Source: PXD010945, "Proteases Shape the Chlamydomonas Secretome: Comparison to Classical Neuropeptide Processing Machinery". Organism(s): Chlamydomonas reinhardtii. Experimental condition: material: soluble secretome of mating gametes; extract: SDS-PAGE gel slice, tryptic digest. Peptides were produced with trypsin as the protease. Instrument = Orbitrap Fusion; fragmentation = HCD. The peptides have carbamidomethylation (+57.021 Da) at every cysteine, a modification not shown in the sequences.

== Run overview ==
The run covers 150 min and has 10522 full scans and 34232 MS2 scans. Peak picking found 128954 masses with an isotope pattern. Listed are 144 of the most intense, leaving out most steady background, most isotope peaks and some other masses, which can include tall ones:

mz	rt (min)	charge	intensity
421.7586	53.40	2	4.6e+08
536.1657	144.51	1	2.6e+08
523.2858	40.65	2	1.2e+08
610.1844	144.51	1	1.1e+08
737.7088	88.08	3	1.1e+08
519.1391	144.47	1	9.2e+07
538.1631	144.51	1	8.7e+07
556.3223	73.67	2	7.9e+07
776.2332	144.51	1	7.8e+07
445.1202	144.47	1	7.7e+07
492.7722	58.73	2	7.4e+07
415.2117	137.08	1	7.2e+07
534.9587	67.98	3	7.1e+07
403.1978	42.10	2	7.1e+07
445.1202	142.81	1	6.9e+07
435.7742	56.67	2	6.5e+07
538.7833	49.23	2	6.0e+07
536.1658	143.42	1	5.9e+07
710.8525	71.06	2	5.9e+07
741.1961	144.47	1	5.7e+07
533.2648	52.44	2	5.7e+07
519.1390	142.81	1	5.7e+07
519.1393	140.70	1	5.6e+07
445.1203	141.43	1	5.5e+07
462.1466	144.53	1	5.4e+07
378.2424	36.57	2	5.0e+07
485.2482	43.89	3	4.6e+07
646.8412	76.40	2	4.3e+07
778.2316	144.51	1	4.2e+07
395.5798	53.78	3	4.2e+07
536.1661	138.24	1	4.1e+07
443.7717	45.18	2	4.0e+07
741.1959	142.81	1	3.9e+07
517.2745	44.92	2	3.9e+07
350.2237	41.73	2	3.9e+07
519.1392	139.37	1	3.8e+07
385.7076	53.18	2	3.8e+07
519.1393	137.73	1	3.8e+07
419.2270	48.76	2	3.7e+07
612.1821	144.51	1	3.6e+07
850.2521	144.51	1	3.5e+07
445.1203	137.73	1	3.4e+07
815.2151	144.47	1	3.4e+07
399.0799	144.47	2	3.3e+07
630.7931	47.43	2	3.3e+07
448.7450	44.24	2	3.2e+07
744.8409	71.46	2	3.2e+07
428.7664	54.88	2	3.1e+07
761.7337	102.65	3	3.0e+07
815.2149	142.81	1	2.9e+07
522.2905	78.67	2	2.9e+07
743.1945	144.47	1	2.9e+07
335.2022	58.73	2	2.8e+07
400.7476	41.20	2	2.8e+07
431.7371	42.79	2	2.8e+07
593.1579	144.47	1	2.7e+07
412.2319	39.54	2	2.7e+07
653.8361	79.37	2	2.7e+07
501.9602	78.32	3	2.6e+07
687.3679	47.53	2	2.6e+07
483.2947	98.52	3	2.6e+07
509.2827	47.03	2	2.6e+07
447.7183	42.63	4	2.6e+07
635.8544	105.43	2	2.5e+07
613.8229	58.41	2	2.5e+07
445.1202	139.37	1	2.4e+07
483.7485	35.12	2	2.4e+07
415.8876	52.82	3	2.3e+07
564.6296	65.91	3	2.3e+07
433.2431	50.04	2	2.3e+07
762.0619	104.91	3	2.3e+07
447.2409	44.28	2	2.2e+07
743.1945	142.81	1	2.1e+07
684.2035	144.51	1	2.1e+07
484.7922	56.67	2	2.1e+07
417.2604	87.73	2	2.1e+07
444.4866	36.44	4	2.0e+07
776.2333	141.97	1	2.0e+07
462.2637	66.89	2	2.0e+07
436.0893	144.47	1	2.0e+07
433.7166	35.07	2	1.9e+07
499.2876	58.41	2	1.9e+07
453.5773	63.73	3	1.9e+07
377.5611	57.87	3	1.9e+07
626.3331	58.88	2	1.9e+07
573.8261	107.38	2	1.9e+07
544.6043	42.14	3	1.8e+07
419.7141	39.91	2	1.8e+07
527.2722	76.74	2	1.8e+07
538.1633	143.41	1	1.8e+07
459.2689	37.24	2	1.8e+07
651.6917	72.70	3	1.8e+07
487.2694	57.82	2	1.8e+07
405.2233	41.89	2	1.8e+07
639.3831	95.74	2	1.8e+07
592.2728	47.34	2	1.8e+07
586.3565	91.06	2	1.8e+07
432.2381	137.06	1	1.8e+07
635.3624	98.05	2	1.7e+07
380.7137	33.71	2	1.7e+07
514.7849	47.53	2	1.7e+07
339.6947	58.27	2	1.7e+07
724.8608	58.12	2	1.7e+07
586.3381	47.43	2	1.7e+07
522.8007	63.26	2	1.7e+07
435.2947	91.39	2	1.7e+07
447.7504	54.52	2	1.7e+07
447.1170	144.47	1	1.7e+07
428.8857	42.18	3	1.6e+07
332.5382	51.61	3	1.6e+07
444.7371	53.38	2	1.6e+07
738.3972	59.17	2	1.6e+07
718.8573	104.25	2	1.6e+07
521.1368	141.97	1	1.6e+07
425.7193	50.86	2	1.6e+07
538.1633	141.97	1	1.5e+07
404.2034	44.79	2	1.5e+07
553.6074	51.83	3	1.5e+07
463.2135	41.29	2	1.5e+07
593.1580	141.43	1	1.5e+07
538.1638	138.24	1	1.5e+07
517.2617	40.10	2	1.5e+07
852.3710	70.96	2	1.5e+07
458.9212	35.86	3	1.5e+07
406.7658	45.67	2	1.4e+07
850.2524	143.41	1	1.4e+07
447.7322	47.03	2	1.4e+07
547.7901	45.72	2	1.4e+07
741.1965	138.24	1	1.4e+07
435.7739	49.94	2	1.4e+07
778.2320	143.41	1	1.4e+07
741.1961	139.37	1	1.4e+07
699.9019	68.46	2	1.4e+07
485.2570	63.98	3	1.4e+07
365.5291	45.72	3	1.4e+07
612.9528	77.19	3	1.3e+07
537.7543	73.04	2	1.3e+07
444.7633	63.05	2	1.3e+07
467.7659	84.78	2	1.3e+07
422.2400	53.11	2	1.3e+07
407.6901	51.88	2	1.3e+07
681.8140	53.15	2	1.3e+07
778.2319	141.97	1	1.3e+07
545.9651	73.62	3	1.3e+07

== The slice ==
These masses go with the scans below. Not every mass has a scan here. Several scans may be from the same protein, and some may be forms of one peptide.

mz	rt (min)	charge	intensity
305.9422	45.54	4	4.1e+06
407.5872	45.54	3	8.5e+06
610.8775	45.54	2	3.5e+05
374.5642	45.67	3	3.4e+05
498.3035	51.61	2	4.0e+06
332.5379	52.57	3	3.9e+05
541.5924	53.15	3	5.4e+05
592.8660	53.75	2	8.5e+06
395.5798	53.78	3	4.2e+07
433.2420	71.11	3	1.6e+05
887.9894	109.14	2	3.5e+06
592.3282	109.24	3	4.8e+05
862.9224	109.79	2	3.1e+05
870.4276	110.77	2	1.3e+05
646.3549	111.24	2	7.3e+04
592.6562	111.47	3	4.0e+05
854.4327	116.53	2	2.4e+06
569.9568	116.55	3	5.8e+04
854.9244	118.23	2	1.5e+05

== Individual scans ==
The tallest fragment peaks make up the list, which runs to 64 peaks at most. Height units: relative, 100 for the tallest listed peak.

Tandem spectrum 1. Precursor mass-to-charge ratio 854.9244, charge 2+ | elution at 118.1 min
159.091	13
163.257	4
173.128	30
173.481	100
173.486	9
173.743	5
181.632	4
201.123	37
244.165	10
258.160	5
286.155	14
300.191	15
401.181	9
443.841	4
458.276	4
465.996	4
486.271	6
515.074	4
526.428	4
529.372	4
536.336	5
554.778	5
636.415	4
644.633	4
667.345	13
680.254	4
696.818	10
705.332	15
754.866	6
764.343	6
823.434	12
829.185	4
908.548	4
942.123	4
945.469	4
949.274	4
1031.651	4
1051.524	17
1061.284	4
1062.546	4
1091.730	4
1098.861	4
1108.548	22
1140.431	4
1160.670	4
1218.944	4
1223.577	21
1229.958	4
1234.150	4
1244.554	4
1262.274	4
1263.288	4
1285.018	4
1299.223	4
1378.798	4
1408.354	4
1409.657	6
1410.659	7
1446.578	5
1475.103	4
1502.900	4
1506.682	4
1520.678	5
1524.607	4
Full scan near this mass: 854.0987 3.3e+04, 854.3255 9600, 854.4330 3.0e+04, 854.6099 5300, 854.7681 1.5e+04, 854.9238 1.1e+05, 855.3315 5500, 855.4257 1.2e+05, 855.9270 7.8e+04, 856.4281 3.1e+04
Match: TVVWN[Deamidated]GPMGVFEFPK
Certainty: 99%
Source protein: a variant or close relative of Phosphoglycerate kinase, chloroplastic (P41758)
Ions assigned:
159.091,immonium W
173.128,a2
201.123,b2
244.165,y2
258.160,internal VW-CO
286.155,internal VW
300.191,b3
401.181,internal VWN[Deamidated]
458.276,a4
486.271,b4
554.778,y10++
667.345,y5
696.818,y12-NH3++
705.332,y12++
754.866,y13++
823.434,y7
1051.524,y9
1108.548,y10
1223.577,y11
1409.657,y12
1410.659,y12 M+1

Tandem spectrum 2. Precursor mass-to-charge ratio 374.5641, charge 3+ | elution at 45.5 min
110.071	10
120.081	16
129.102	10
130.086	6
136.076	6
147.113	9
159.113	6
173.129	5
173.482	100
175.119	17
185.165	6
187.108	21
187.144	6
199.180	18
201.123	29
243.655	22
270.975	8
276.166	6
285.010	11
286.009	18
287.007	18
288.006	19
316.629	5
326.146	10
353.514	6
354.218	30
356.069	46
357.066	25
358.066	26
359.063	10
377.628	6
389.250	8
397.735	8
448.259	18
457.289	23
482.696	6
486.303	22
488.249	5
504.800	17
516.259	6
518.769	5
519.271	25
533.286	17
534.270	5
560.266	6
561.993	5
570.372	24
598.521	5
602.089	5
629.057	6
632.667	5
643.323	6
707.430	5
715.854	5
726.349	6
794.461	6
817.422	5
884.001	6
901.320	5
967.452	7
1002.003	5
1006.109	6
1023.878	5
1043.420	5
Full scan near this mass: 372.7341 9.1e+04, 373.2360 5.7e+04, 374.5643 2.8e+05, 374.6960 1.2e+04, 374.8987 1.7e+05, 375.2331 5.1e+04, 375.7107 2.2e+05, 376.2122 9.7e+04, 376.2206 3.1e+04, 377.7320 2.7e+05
Match: LLTSHLGRPK
Certainty: 99%
Source protein: Phosphoglycerate kinase, chloroplastic (P41758)
Ions assigned:
110.071,immonium H
129.102,y1-H2O
130.086,y1-NH3
147.113,y1
199.180,a2
326.146,internal TSH
354.218,y6++
397.735,y7++
448.259,y8++
457.289,y4
504.800,y9++
570.372,y5
707.430,y6
794.461,y7

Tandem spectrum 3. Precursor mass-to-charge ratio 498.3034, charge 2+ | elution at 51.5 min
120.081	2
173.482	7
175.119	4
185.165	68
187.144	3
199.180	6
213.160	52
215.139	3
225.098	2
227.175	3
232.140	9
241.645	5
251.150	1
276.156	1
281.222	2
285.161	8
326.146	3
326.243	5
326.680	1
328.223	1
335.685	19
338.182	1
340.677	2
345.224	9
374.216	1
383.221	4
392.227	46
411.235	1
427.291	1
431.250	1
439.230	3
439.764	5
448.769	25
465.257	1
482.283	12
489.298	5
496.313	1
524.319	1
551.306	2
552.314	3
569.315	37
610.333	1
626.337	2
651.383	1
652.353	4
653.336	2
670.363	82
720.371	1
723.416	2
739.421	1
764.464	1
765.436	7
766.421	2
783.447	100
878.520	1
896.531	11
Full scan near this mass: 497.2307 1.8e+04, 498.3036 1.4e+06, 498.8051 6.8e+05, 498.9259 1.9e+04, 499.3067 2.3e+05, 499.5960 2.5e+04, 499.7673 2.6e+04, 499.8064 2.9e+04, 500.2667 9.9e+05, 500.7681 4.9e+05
Match: VLLTSHLGR
Certainty: 99%
Source protein: Phosphoglycerate kinase, chloroplastic (P41758)
Ions assigned:
175.119,y1
185.165,a2
187.144,internal LT-CO
199.180,internal LL-CO
213.160,b2
215.139,internal LT
225.098,internal SH
227.175,internal LL
232.140,y2
241.645,y4++
251.150,internal HL
276.156,y5-H2O++
285.161,y5++
326.146,internal TSH
326.243,b3
326.680,y6-H2O++
328.223,internal LLT
335.685,y6++
338.182,internal SHL
345.224,y3
383.221,y7-H2O++
392.227,y7++
427.291,b4
439.230,internal LTSH
439.764,y8-H2O++
448.769,y8++
465.257,y4-NH3
482.283,y4
489.298,prec-H2O++
496.313,b5-H2O
551.306,y5-H2O
569.315,y5
651.383,b6
652.353,y6-H2O
653.336,y6-NH3
670.363,y6
764.464,b7
765.436,y7-H2O
766.421,y7-NH3
783.447,y7
878.520,y8-H2O
896.531,y8

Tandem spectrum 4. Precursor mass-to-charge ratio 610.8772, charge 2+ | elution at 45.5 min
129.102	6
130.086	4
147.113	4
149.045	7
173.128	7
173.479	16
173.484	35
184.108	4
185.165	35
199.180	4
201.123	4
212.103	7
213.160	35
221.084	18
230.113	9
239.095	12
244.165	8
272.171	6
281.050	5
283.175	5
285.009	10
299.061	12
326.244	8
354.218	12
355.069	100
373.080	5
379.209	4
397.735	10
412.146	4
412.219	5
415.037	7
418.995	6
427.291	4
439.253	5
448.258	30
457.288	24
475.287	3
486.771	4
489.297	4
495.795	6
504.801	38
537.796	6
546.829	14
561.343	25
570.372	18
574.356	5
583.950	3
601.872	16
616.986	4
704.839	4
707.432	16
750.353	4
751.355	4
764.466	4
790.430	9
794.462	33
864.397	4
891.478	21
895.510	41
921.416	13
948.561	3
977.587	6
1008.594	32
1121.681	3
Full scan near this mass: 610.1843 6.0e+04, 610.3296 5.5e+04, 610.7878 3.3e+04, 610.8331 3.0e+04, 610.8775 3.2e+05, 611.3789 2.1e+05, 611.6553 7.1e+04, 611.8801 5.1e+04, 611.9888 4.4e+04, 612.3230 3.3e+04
Compared with scan 2, this peptide measures about 99.07 Da heavier. The peaks in common include that scan's y4, y5, y6, y6++, y7, y7++, y8++ and y9++.
Match: VLLTSHLGRPK
Certainty: 99%
Source protein: Phosphoglycerate kinase, chloroplastic (P41758)
Ions assigned:
129.102,y1-H2O
130.086,y1-NH3
147.113,y1
185.165,a2
213.160,b2
244.165,y2
326.244,b3
354.218,y6++
397.735,y7++
427.291,b4
439.253,y8-H2O++
448.258,y8++
457.288,y4
489.297,b9++
495.795,y9-H2O++
504.801,y9++
561.343,y10++
570.372,y5
601.872,prec-H2O++
707.432,y6
764.466,b7
794.462,y7
895.510,y8
977.587,b9
1008.594,y9
1121.681,y10
Looks chimeric with: ADLGNGAQDGFR (2+), giving y3 379.209, y7 750.353, y8 864.397, y9 921.416

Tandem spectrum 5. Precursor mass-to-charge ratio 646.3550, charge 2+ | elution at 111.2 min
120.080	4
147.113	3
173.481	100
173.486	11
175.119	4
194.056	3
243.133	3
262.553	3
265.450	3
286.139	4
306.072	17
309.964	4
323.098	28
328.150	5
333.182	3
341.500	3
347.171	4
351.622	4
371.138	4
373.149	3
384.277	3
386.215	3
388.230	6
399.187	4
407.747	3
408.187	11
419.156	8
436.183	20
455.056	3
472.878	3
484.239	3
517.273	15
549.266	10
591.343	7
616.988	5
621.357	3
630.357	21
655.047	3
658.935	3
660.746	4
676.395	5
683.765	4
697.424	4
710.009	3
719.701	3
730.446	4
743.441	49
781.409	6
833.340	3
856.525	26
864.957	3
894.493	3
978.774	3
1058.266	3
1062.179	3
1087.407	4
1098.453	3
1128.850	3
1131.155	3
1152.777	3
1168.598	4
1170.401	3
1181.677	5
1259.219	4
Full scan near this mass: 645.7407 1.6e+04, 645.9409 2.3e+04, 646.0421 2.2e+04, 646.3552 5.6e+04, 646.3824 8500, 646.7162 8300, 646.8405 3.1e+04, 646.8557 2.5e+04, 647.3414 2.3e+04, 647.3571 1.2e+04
Match: NGELLLLENVR with a sodium ion in place of a proton (+21.982 Da); the site is not settled
Certainty: 90%
Source protein: a variant or close relative of Phosphoglycerate kinase, chloroplastic (P41758)
Ions assigned:
175.119,y1
243.133,internal LE
306.072,b3-NH3
323.098,b3
388.230,y3
408.187,a4
419.156,b4-NH3
436.183,b4
517.273,y4
549.266,b5
630.357,y5
743.441,y6
856.525,y7

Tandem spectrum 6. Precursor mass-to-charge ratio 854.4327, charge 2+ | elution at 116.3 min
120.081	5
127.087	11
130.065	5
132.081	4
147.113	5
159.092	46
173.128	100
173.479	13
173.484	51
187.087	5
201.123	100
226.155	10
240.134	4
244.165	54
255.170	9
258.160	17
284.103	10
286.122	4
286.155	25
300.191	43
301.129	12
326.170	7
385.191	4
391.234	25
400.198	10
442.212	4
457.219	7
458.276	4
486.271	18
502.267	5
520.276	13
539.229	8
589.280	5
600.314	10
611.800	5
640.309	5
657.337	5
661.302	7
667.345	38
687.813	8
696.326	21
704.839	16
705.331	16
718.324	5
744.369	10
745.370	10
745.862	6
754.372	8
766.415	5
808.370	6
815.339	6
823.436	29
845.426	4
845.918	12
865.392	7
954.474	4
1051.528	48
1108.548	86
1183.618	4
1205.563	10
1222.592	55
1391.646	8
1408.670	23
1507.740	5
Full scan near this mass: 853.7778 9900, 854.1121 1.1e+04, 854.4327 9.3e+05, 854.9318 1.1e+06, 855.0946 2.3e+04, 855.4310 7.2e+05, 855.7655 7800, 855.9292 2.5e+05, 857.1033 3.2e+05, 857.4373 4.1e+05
Relative to scan 1, the neutral mass is about 0.98 Da lighter. Recurring here: scan 1's b2, b3, b4, y2, y5, y7, y9 and y10. Moved by the same mass, divided by the ion's charge: scan 1's y11 to 1222.592, y12 to 1408.670, y12++ to 704.839, y13++ to 754.372.
Match: TVVWNGPMGVFEFPK
Certainty: 99%
Source protein: a variant or close relative of Phosphoglycerate kinase, chloroplastic (P41758)
Ions assigned:
120.081,immonium F
147.113,y1
159.092,immonium W
173.128,a2
201.123,b2
226.155,y2-H2O
244.165,y2
258.160,internal VW-CO
286.122,internal GPM
286.155,internal VW
300.191,b3
301.129,internal WN
385.191,internal PMGV
391.234,y3
400.198,internal VWN
457.219,internal VWNG
458.276,a4
486.271,b4
502.267,y4-H2O
520.276,y4
600.314,b5
611.800,y11++
640.309,b6-NH3
657.337,b6
661.302,internal PMGVFE
667.345,y5
696.326,y12-NH3++
704.839,y12++
745.370,y13-H2O++
745.862,y13-NH3++
754.372,y13++
766.415,y6
823.436,y7
845.426,prec-H2O++
845.918,prec-NH3++
954.474,y8
1051.528,y9
1108.548,y10
1205.563,y11-NH3
1222.592,y11
1391.646,y12-NH3
1408.670,y12
1507.740,y13

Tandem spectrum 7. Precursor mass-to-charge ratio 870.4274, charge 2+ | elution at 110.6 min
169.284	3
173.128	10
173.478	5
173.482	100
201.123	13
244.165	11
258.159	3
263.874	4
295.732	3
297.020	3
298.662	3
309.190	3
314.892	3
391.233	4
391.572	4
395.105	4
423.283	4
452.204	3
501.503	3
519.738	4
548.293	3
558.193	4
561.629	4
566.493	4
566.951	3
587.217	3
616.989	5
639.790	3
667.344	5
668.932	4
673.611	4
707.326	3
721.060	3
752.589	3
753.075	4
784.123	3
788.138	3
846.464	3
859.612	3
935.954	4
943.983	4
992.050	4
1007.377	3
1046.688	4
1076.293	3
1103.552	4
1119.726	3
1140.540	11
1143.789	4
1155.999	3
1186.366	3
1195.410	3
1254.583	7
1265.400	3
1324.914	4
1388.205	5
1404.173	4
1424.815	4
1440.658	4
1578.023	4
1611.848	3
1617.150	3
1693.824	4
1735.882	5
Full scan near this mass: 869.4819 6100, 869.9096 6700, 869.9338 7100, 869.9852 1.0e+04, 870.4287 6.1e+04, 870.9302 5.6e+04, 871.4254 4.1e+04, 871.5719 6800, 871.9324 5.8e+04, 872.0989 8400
Against scan 6, the neutral mass is about 31.99 Da heavier. The peaks in common include that scan's b2, y2, y3 and y5. Moved by the same mass: that scan's y10 to 1140.540, y11 to 1254.583, y12 to 1440.658.
Match: TVVWNGP[Oxidation]M[Oxidation]GVFEFPK
Certainty: 70%
Runners-up: anything else, 30%
Source protein: a variant or close relative of Phosphoglycerate kinase, chloroplastic (P41758), if the peptide is right
Ions assigned:
173.128,a2
201.123,b2
244.165,y2
391.233,y3
667.344,y5
1140.540,y10
1254.583,y11
1440.658,y12

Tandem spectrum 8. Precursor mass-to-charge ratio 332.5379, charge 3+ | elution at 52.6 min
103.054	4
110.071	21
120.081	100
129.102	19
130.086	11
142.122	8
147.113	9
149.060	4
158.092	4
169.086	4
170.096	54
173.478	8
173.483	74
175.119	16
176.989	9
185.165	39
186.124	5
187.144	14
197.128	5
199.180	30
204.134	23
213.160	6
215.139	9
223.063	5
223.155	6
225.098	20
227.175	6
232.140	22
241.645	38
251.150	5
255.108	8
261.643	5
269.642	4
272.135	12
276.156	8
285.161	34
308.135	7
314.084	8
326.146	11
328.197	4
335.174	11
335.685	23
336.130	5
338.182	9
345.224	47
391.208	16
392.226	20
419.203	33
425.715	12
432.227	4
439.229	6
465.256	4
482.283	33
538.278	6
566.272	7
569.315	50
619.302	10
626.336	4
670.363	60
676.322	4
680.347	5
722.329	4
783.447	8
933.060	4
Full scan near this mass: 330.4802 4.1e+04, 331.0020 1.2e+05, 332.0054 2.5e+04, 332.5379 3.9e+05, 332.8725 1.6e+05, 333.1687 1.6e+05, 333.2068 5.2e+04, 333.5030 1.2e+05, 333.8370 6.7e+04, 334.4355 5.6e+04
Same neutral mass as scan 3, at another charge. Recurring here: scan 3's y4, y4++, y5, y5++, y6, y6++, y7 and y7++.
Match: VLLTSHLGR
Certainty: 99%
Source protein: Phosphoglycerate kinase, chloroplastic (P41758)
Ions assigned:
110.071,immonium H
158.092,y1-NH3
175.119,y1
185.165,a2
187.144,internal LT-CO
197.128,internal LT-H2O
199.180,internal LL-CO
213.160,b2
215.139,internal LT
223.155,internal HL-CO
225.098,internal SH
227.175,internal LL
232.140,y2
241.645,y4++
251.150,internal HL
276.156,y5-H2O++
285.161,y5++
308.135,internal TSH-H2O
326.146,internal TSH
328.197,y3-NH3
335.685,y6++
338.182,internal SHL
345.224,y3
392.226,y7++
439.229,internal LTSH
465.256,y4-NH3
482.283,y4
569.315,y5
670.363,y6
783.447,y7

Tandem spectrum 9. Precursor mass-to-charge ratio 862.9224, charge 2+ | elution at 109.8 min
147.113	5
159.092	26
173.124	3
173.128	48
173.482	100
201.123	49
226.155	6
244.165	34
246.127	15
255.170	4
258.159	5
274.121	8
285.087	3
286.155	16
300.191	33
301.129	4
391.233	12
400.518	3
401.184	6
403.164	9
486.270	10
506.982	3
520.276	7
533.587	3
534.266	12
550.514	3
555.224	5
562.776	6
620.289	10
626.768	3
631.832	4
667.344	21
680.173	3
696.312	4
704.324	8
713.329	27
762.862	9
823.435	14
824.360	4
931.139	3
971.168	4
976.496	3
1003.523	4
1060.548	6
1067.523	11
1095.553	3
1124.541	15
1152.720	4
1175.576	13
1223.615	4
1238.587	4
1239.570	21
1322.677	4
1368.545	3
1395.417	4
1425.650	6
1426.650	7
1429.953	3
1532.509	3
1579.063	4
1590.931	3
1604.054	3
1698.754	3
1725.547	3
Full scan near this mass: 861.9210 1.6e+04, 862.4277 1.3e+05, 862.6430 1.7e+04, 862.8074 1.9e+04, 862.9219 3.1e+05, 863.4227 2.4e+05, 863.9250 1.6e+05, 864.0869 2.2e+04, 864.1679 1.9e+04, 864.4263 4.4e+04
Compared with scan 1, the neutral mass is about 16.00 Da heavier. The peaks in common include that scan's b2, b3, b4, y2, y5 and y7. Moved by the same mass, divided by the ion's charge: scan 1's y9 to 1067.523, y10 to 1124.541, y10++ to 562.776, y11 to 1239.570, y12 to 1425.650.
Match: TVVWN[Deamidated]GPM[Oxidation]GVFEFPK
Certainty: 98%
Source protein: a variant or close relative of Phosphoglycerate kinase, chloroplastic (P41758)
Ions assigned:
147.113,y1
159.092,immonium W
173.128,a2
201.123,b2
226.155,y2-H2O
244.165,y2
258.159,internal VW-CO
286.155,internal VW
300.191,b3
391.233,y3
401.184,internal VWN[Deamidated]
486.270,b4
520.276,y4
534.266,y9++
562.776,y10++
620.289,y11++
667.344,y5
704.324,y12-H2O++
713.329,y12++
762.862,y13++
823.435,y7
1003.523,y9-CH4SO
1060.548,y10-CH4SO
1067.523,y9
1124.541,y10
1175.576,y11-CH4SO
1239.570,y11
1425.650,y12
1426.650,y12 M+1

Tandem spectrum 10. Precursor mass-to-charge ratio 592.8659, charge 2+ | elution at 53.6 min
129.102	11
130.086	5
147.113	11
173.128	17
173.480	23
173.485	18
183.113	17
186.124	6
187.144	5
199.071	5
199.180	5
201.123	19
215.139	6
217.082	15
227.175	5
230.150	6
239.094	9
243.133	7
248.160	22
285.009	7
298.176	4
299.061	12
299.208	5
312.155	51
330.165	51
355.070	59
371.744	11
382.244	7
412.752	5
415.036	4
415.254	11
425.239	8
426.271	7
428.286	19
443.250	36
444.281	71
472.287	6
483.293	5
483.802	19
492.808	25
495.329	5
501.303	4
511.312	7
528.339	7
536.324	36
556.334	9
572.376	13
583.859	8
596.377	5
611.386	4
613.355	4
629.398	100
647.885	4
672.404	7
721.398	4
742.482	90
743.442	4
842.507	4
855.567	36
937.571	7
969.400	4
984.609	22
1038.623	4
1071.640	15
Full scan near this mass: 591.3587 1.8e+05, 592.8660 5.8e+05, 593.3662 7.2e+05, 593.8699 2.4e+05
Match: LSELLGKPVTK
Certainty: 99%
Source protein: Phosphoglycerate kinase, chloroplastic (P41758)
Ions assigned:
129.102,y1-H2O
130.086,y1-NH3
147.113,y1
173.128,a2
183.113,b2-H2O
186.124,internal GK
199.071,internal SE-H2O
199.180,internal LL-CO
201.123,b2
215.139,internal EL-CO
217.082,internal SE
227.175,internal LL
230.150,y2-H2O
243.133,internal EL
248.160,y2
298.176,internal PVT
299.208,internal LGK
312.155,b3-H2O
330.165,b3
371.744,y7++
382.244,internal GKPV
415.254,a4
425.239,b4-H2O
426.271,y4-H2O
428.286,y8++
443.250,b4
444.281,y4
483.802,y9-H2O++
492.808,y9++
528.339,a5
536.324,y10++
556.334,b5
572.376,y5
583.859,prec-H2O++
611.386,y6-H2O
613.355,b6
629.398,y6
742.482,y7
855.567,y8
937.571,b9
984.609,y9
1038.623,b10
1071.640,y10

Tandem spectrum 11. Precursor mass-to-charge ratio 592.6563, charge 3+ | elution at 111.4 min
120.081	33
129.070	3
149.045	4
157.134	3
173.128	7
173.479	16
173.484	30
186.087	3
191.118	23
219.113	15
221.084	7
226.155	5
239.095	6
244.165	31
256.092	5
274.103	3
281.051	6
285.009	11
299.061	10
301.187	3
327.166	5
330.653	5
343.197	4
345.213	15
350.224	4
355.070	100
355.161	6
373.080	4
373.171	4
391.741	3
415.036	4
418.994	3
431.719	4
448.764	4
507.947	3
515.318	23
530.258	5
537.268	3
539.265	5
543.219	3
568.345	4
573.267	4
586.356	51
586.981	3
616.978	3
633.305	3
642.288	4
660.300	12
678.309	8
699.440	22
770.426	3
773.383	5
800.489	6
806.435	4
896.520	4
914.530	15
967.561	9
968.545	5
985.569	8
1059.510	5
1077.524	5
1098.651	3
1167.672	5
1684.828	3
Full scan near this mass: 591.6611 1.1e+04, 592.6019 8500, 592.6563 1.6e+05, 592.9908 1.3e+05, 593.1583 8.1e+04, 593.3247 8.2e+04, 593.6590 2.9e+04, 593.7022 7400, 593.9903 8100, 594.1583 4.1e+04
Match: FAN[Deamidated]GTVSIANTLAGLTPK
Certainty: 95%
Source protein: a variant or close relative of Phosphoglycerate kinase, chloroplastic (P41758)
Ions assigned:
120.081,immonium F
186.087,internal AN
191.118,a2
219.113,b2
226.155,y2-H2O
244.165,y2
256.092,internal N[Deamidated]GT-H2O
274.103,internal N[Deamidated]GT
343.197,internal TLAG
345.213,y3
350.224,y7++
373.171,internal N[Deamidated]GTV
391.741,y8-H2O++
448.764,y9-H2O++
515.318,y5
568.345,y6-H2O
573.267,b6-H2O
586.356,y6
586.981,prec-NH3+++
660.300,b7-H2O
678.309,b7
699.440,y7
770.426,y16-H2O++
773.383,b8-H2O
800.489,y8
806.435,y17-NH3++
896.520,y9-H2O
914.530,y9
967.561,y10-H2O
968.545,y10-NH3
985.569,y10
1059.510,b11-H2O
1077.524,b11
1098.651,y11
1167.672,y12-H2O

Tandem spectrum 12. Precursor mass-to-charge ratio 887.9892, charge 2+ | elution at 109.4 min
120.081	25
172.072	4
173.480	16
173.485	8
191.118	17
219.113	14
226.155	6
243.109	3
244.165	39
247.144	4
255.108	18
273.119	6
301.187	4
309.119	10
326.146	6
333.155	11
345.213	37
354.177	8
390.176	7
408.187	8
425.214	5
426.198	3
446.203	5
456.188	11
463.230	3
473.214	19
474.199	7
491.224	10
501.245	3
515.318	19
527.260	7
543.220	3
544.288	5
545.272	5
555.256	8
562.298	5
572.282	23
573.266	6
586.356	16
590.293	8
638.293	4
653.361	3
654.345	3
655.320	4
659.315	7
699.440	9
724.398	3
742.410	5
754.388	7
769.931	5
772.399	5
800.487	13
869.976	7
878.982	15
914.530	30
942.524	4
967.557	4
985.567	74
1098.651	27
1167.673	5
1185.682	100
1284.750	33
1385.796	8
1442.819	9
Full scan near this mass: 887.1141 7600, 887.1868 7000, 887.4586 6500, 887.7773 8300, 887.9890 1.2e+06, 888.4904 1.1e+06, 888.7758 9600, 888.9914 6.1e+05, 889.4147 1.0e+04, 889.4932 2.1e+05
Compared with scan 11, the neutral mass is about 0.98 Da lighter. The peaks in common include that scan's y3, y5, y6, y7, y8, y9, y10 and y11.
Match: FANGTVSIANTLAGLTPK
Certainty: 99%
Source protein: a variant or close relative of Phosphoglycerate kinase, chloroplastic (P41758)
Ions assigned:
120.081,immonium F
172.072,internal NG
191.118,a2
219.113,b2
226.155,y2-H2O
243.109,internal ANG
244.165,y2
255.108,internal NGT-H2O
273.119,internal NGT
333.155,b3
345.213,y3
390.176,b4
463.230,a5
473.214,b5-H2O
474.199,b5-NH3
491.224,b5
515.318,y5
562.298,a6
572.282,b6-H2O
573.266,b6-NH3
586.356,y6
590.293,b6
659.315,b7-H2O
699.440,y7
769.931,y16-H2O++
772.399,b8-H2O
800.487,y8
878.982,prec-H2O++
914.530,y9
967.557,y10-H2O
985.567,y10
1098.651,y11
1167.673,y12-H2O
1185.682,y12
1284.750,y13
1385.796,y14
1442.819,y15

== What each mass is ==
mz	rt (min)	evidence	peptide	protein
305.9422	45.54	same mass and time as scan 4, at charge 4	VLLTSHLGRPK	Phosphoglycerate kinase, chloroplastic (P41758)
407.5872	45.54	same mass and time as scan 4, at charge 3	VLLTSHLGRPK	Phosphoglycerate kinase, chloroplastic (P41758)
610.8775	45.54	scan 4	VLLTSHLGRPK	Phosphoglycerate kinase, chloroplastic (P41758)
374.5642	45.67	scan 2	LLTSHLGRPK	Phosphoglycerate kinase, chloroplastic (P41758)
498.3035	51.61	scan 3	VLLTSHLGR	Phosphoglycerate kinase, chloroplastic (P41758)
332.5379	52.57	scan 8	VLLTSHLGR	Phosphoglycerate kinase, chloroplastic (P41758)
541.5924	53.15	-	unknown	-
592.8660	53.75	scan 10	LSELLGKPVTK	Phosphoglycerate kinase, chloroplastic (P41758)
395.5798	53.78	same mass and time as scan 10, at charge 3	LSELLGKPVTK	Phosphoglycerate kinase, chloroplastic (P41758)
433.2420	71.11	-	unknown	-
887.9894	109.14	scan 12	FANGTVSIANTLAGLTPK	a variant or close relative of Phosphoglycerate kinase, chloroplastic (P41758)
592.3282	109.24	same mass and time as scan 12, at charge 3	FANGTVSIANTLAGLTPK	a variant or close relative of Phosphoglycerate kinase, chloroplastic (P41758)
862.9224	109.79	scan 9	TVVWN[Deamidated]GPM[Oxidation]GVFEFPK	a variant or close relative of Phosphoglycerate kinase, chloroplastic (P41758)
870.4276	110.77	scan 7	TVVWNGP[Oxidation]M[Oxidation]GVFEFPK (uncertain)	a variant or close relative of Phosphoglycerate kinase, chloroplastic (P41758), if the peptide is right
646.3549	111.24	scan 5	NGELLLLENVR + a sodium ion in place of a proton (+21.982 Da) (site open)	a variant or close relative of Phosphoglycerate kinase, chloroplastic (P41758)
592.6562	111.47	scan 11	FAN[Deamidated]GTVSIANTLAGLTPK	a variant or close relative of Phosphoglycerate kinase, chloroplastic (P41758)
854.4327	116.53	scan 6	TVVWNGPMGVFEFPK	a variant or close relative of Phosphoglycerate kinase, chloroplastic (P41758)
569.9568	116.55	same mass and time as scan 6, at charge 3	TVVWNGPMGVFEFPK	a variant or close relative of Phosphoglycerate kinase, chloroplastic (P41758)
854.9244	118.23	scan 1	TVVWN[Deamidated]GPMGVFEFPK	a variant or close relative of Phosphoglycerate kinase, chloroplastic (P41758)

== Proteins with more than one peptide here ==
- Scans 1, 2, 3, 4, 5, 6, 8, 9, 10, 11 and 12: 7 peptides of Phosphoglycerate kinase, chloroplastic (P41758) or of its close relatives. Scan 7 may belong here too.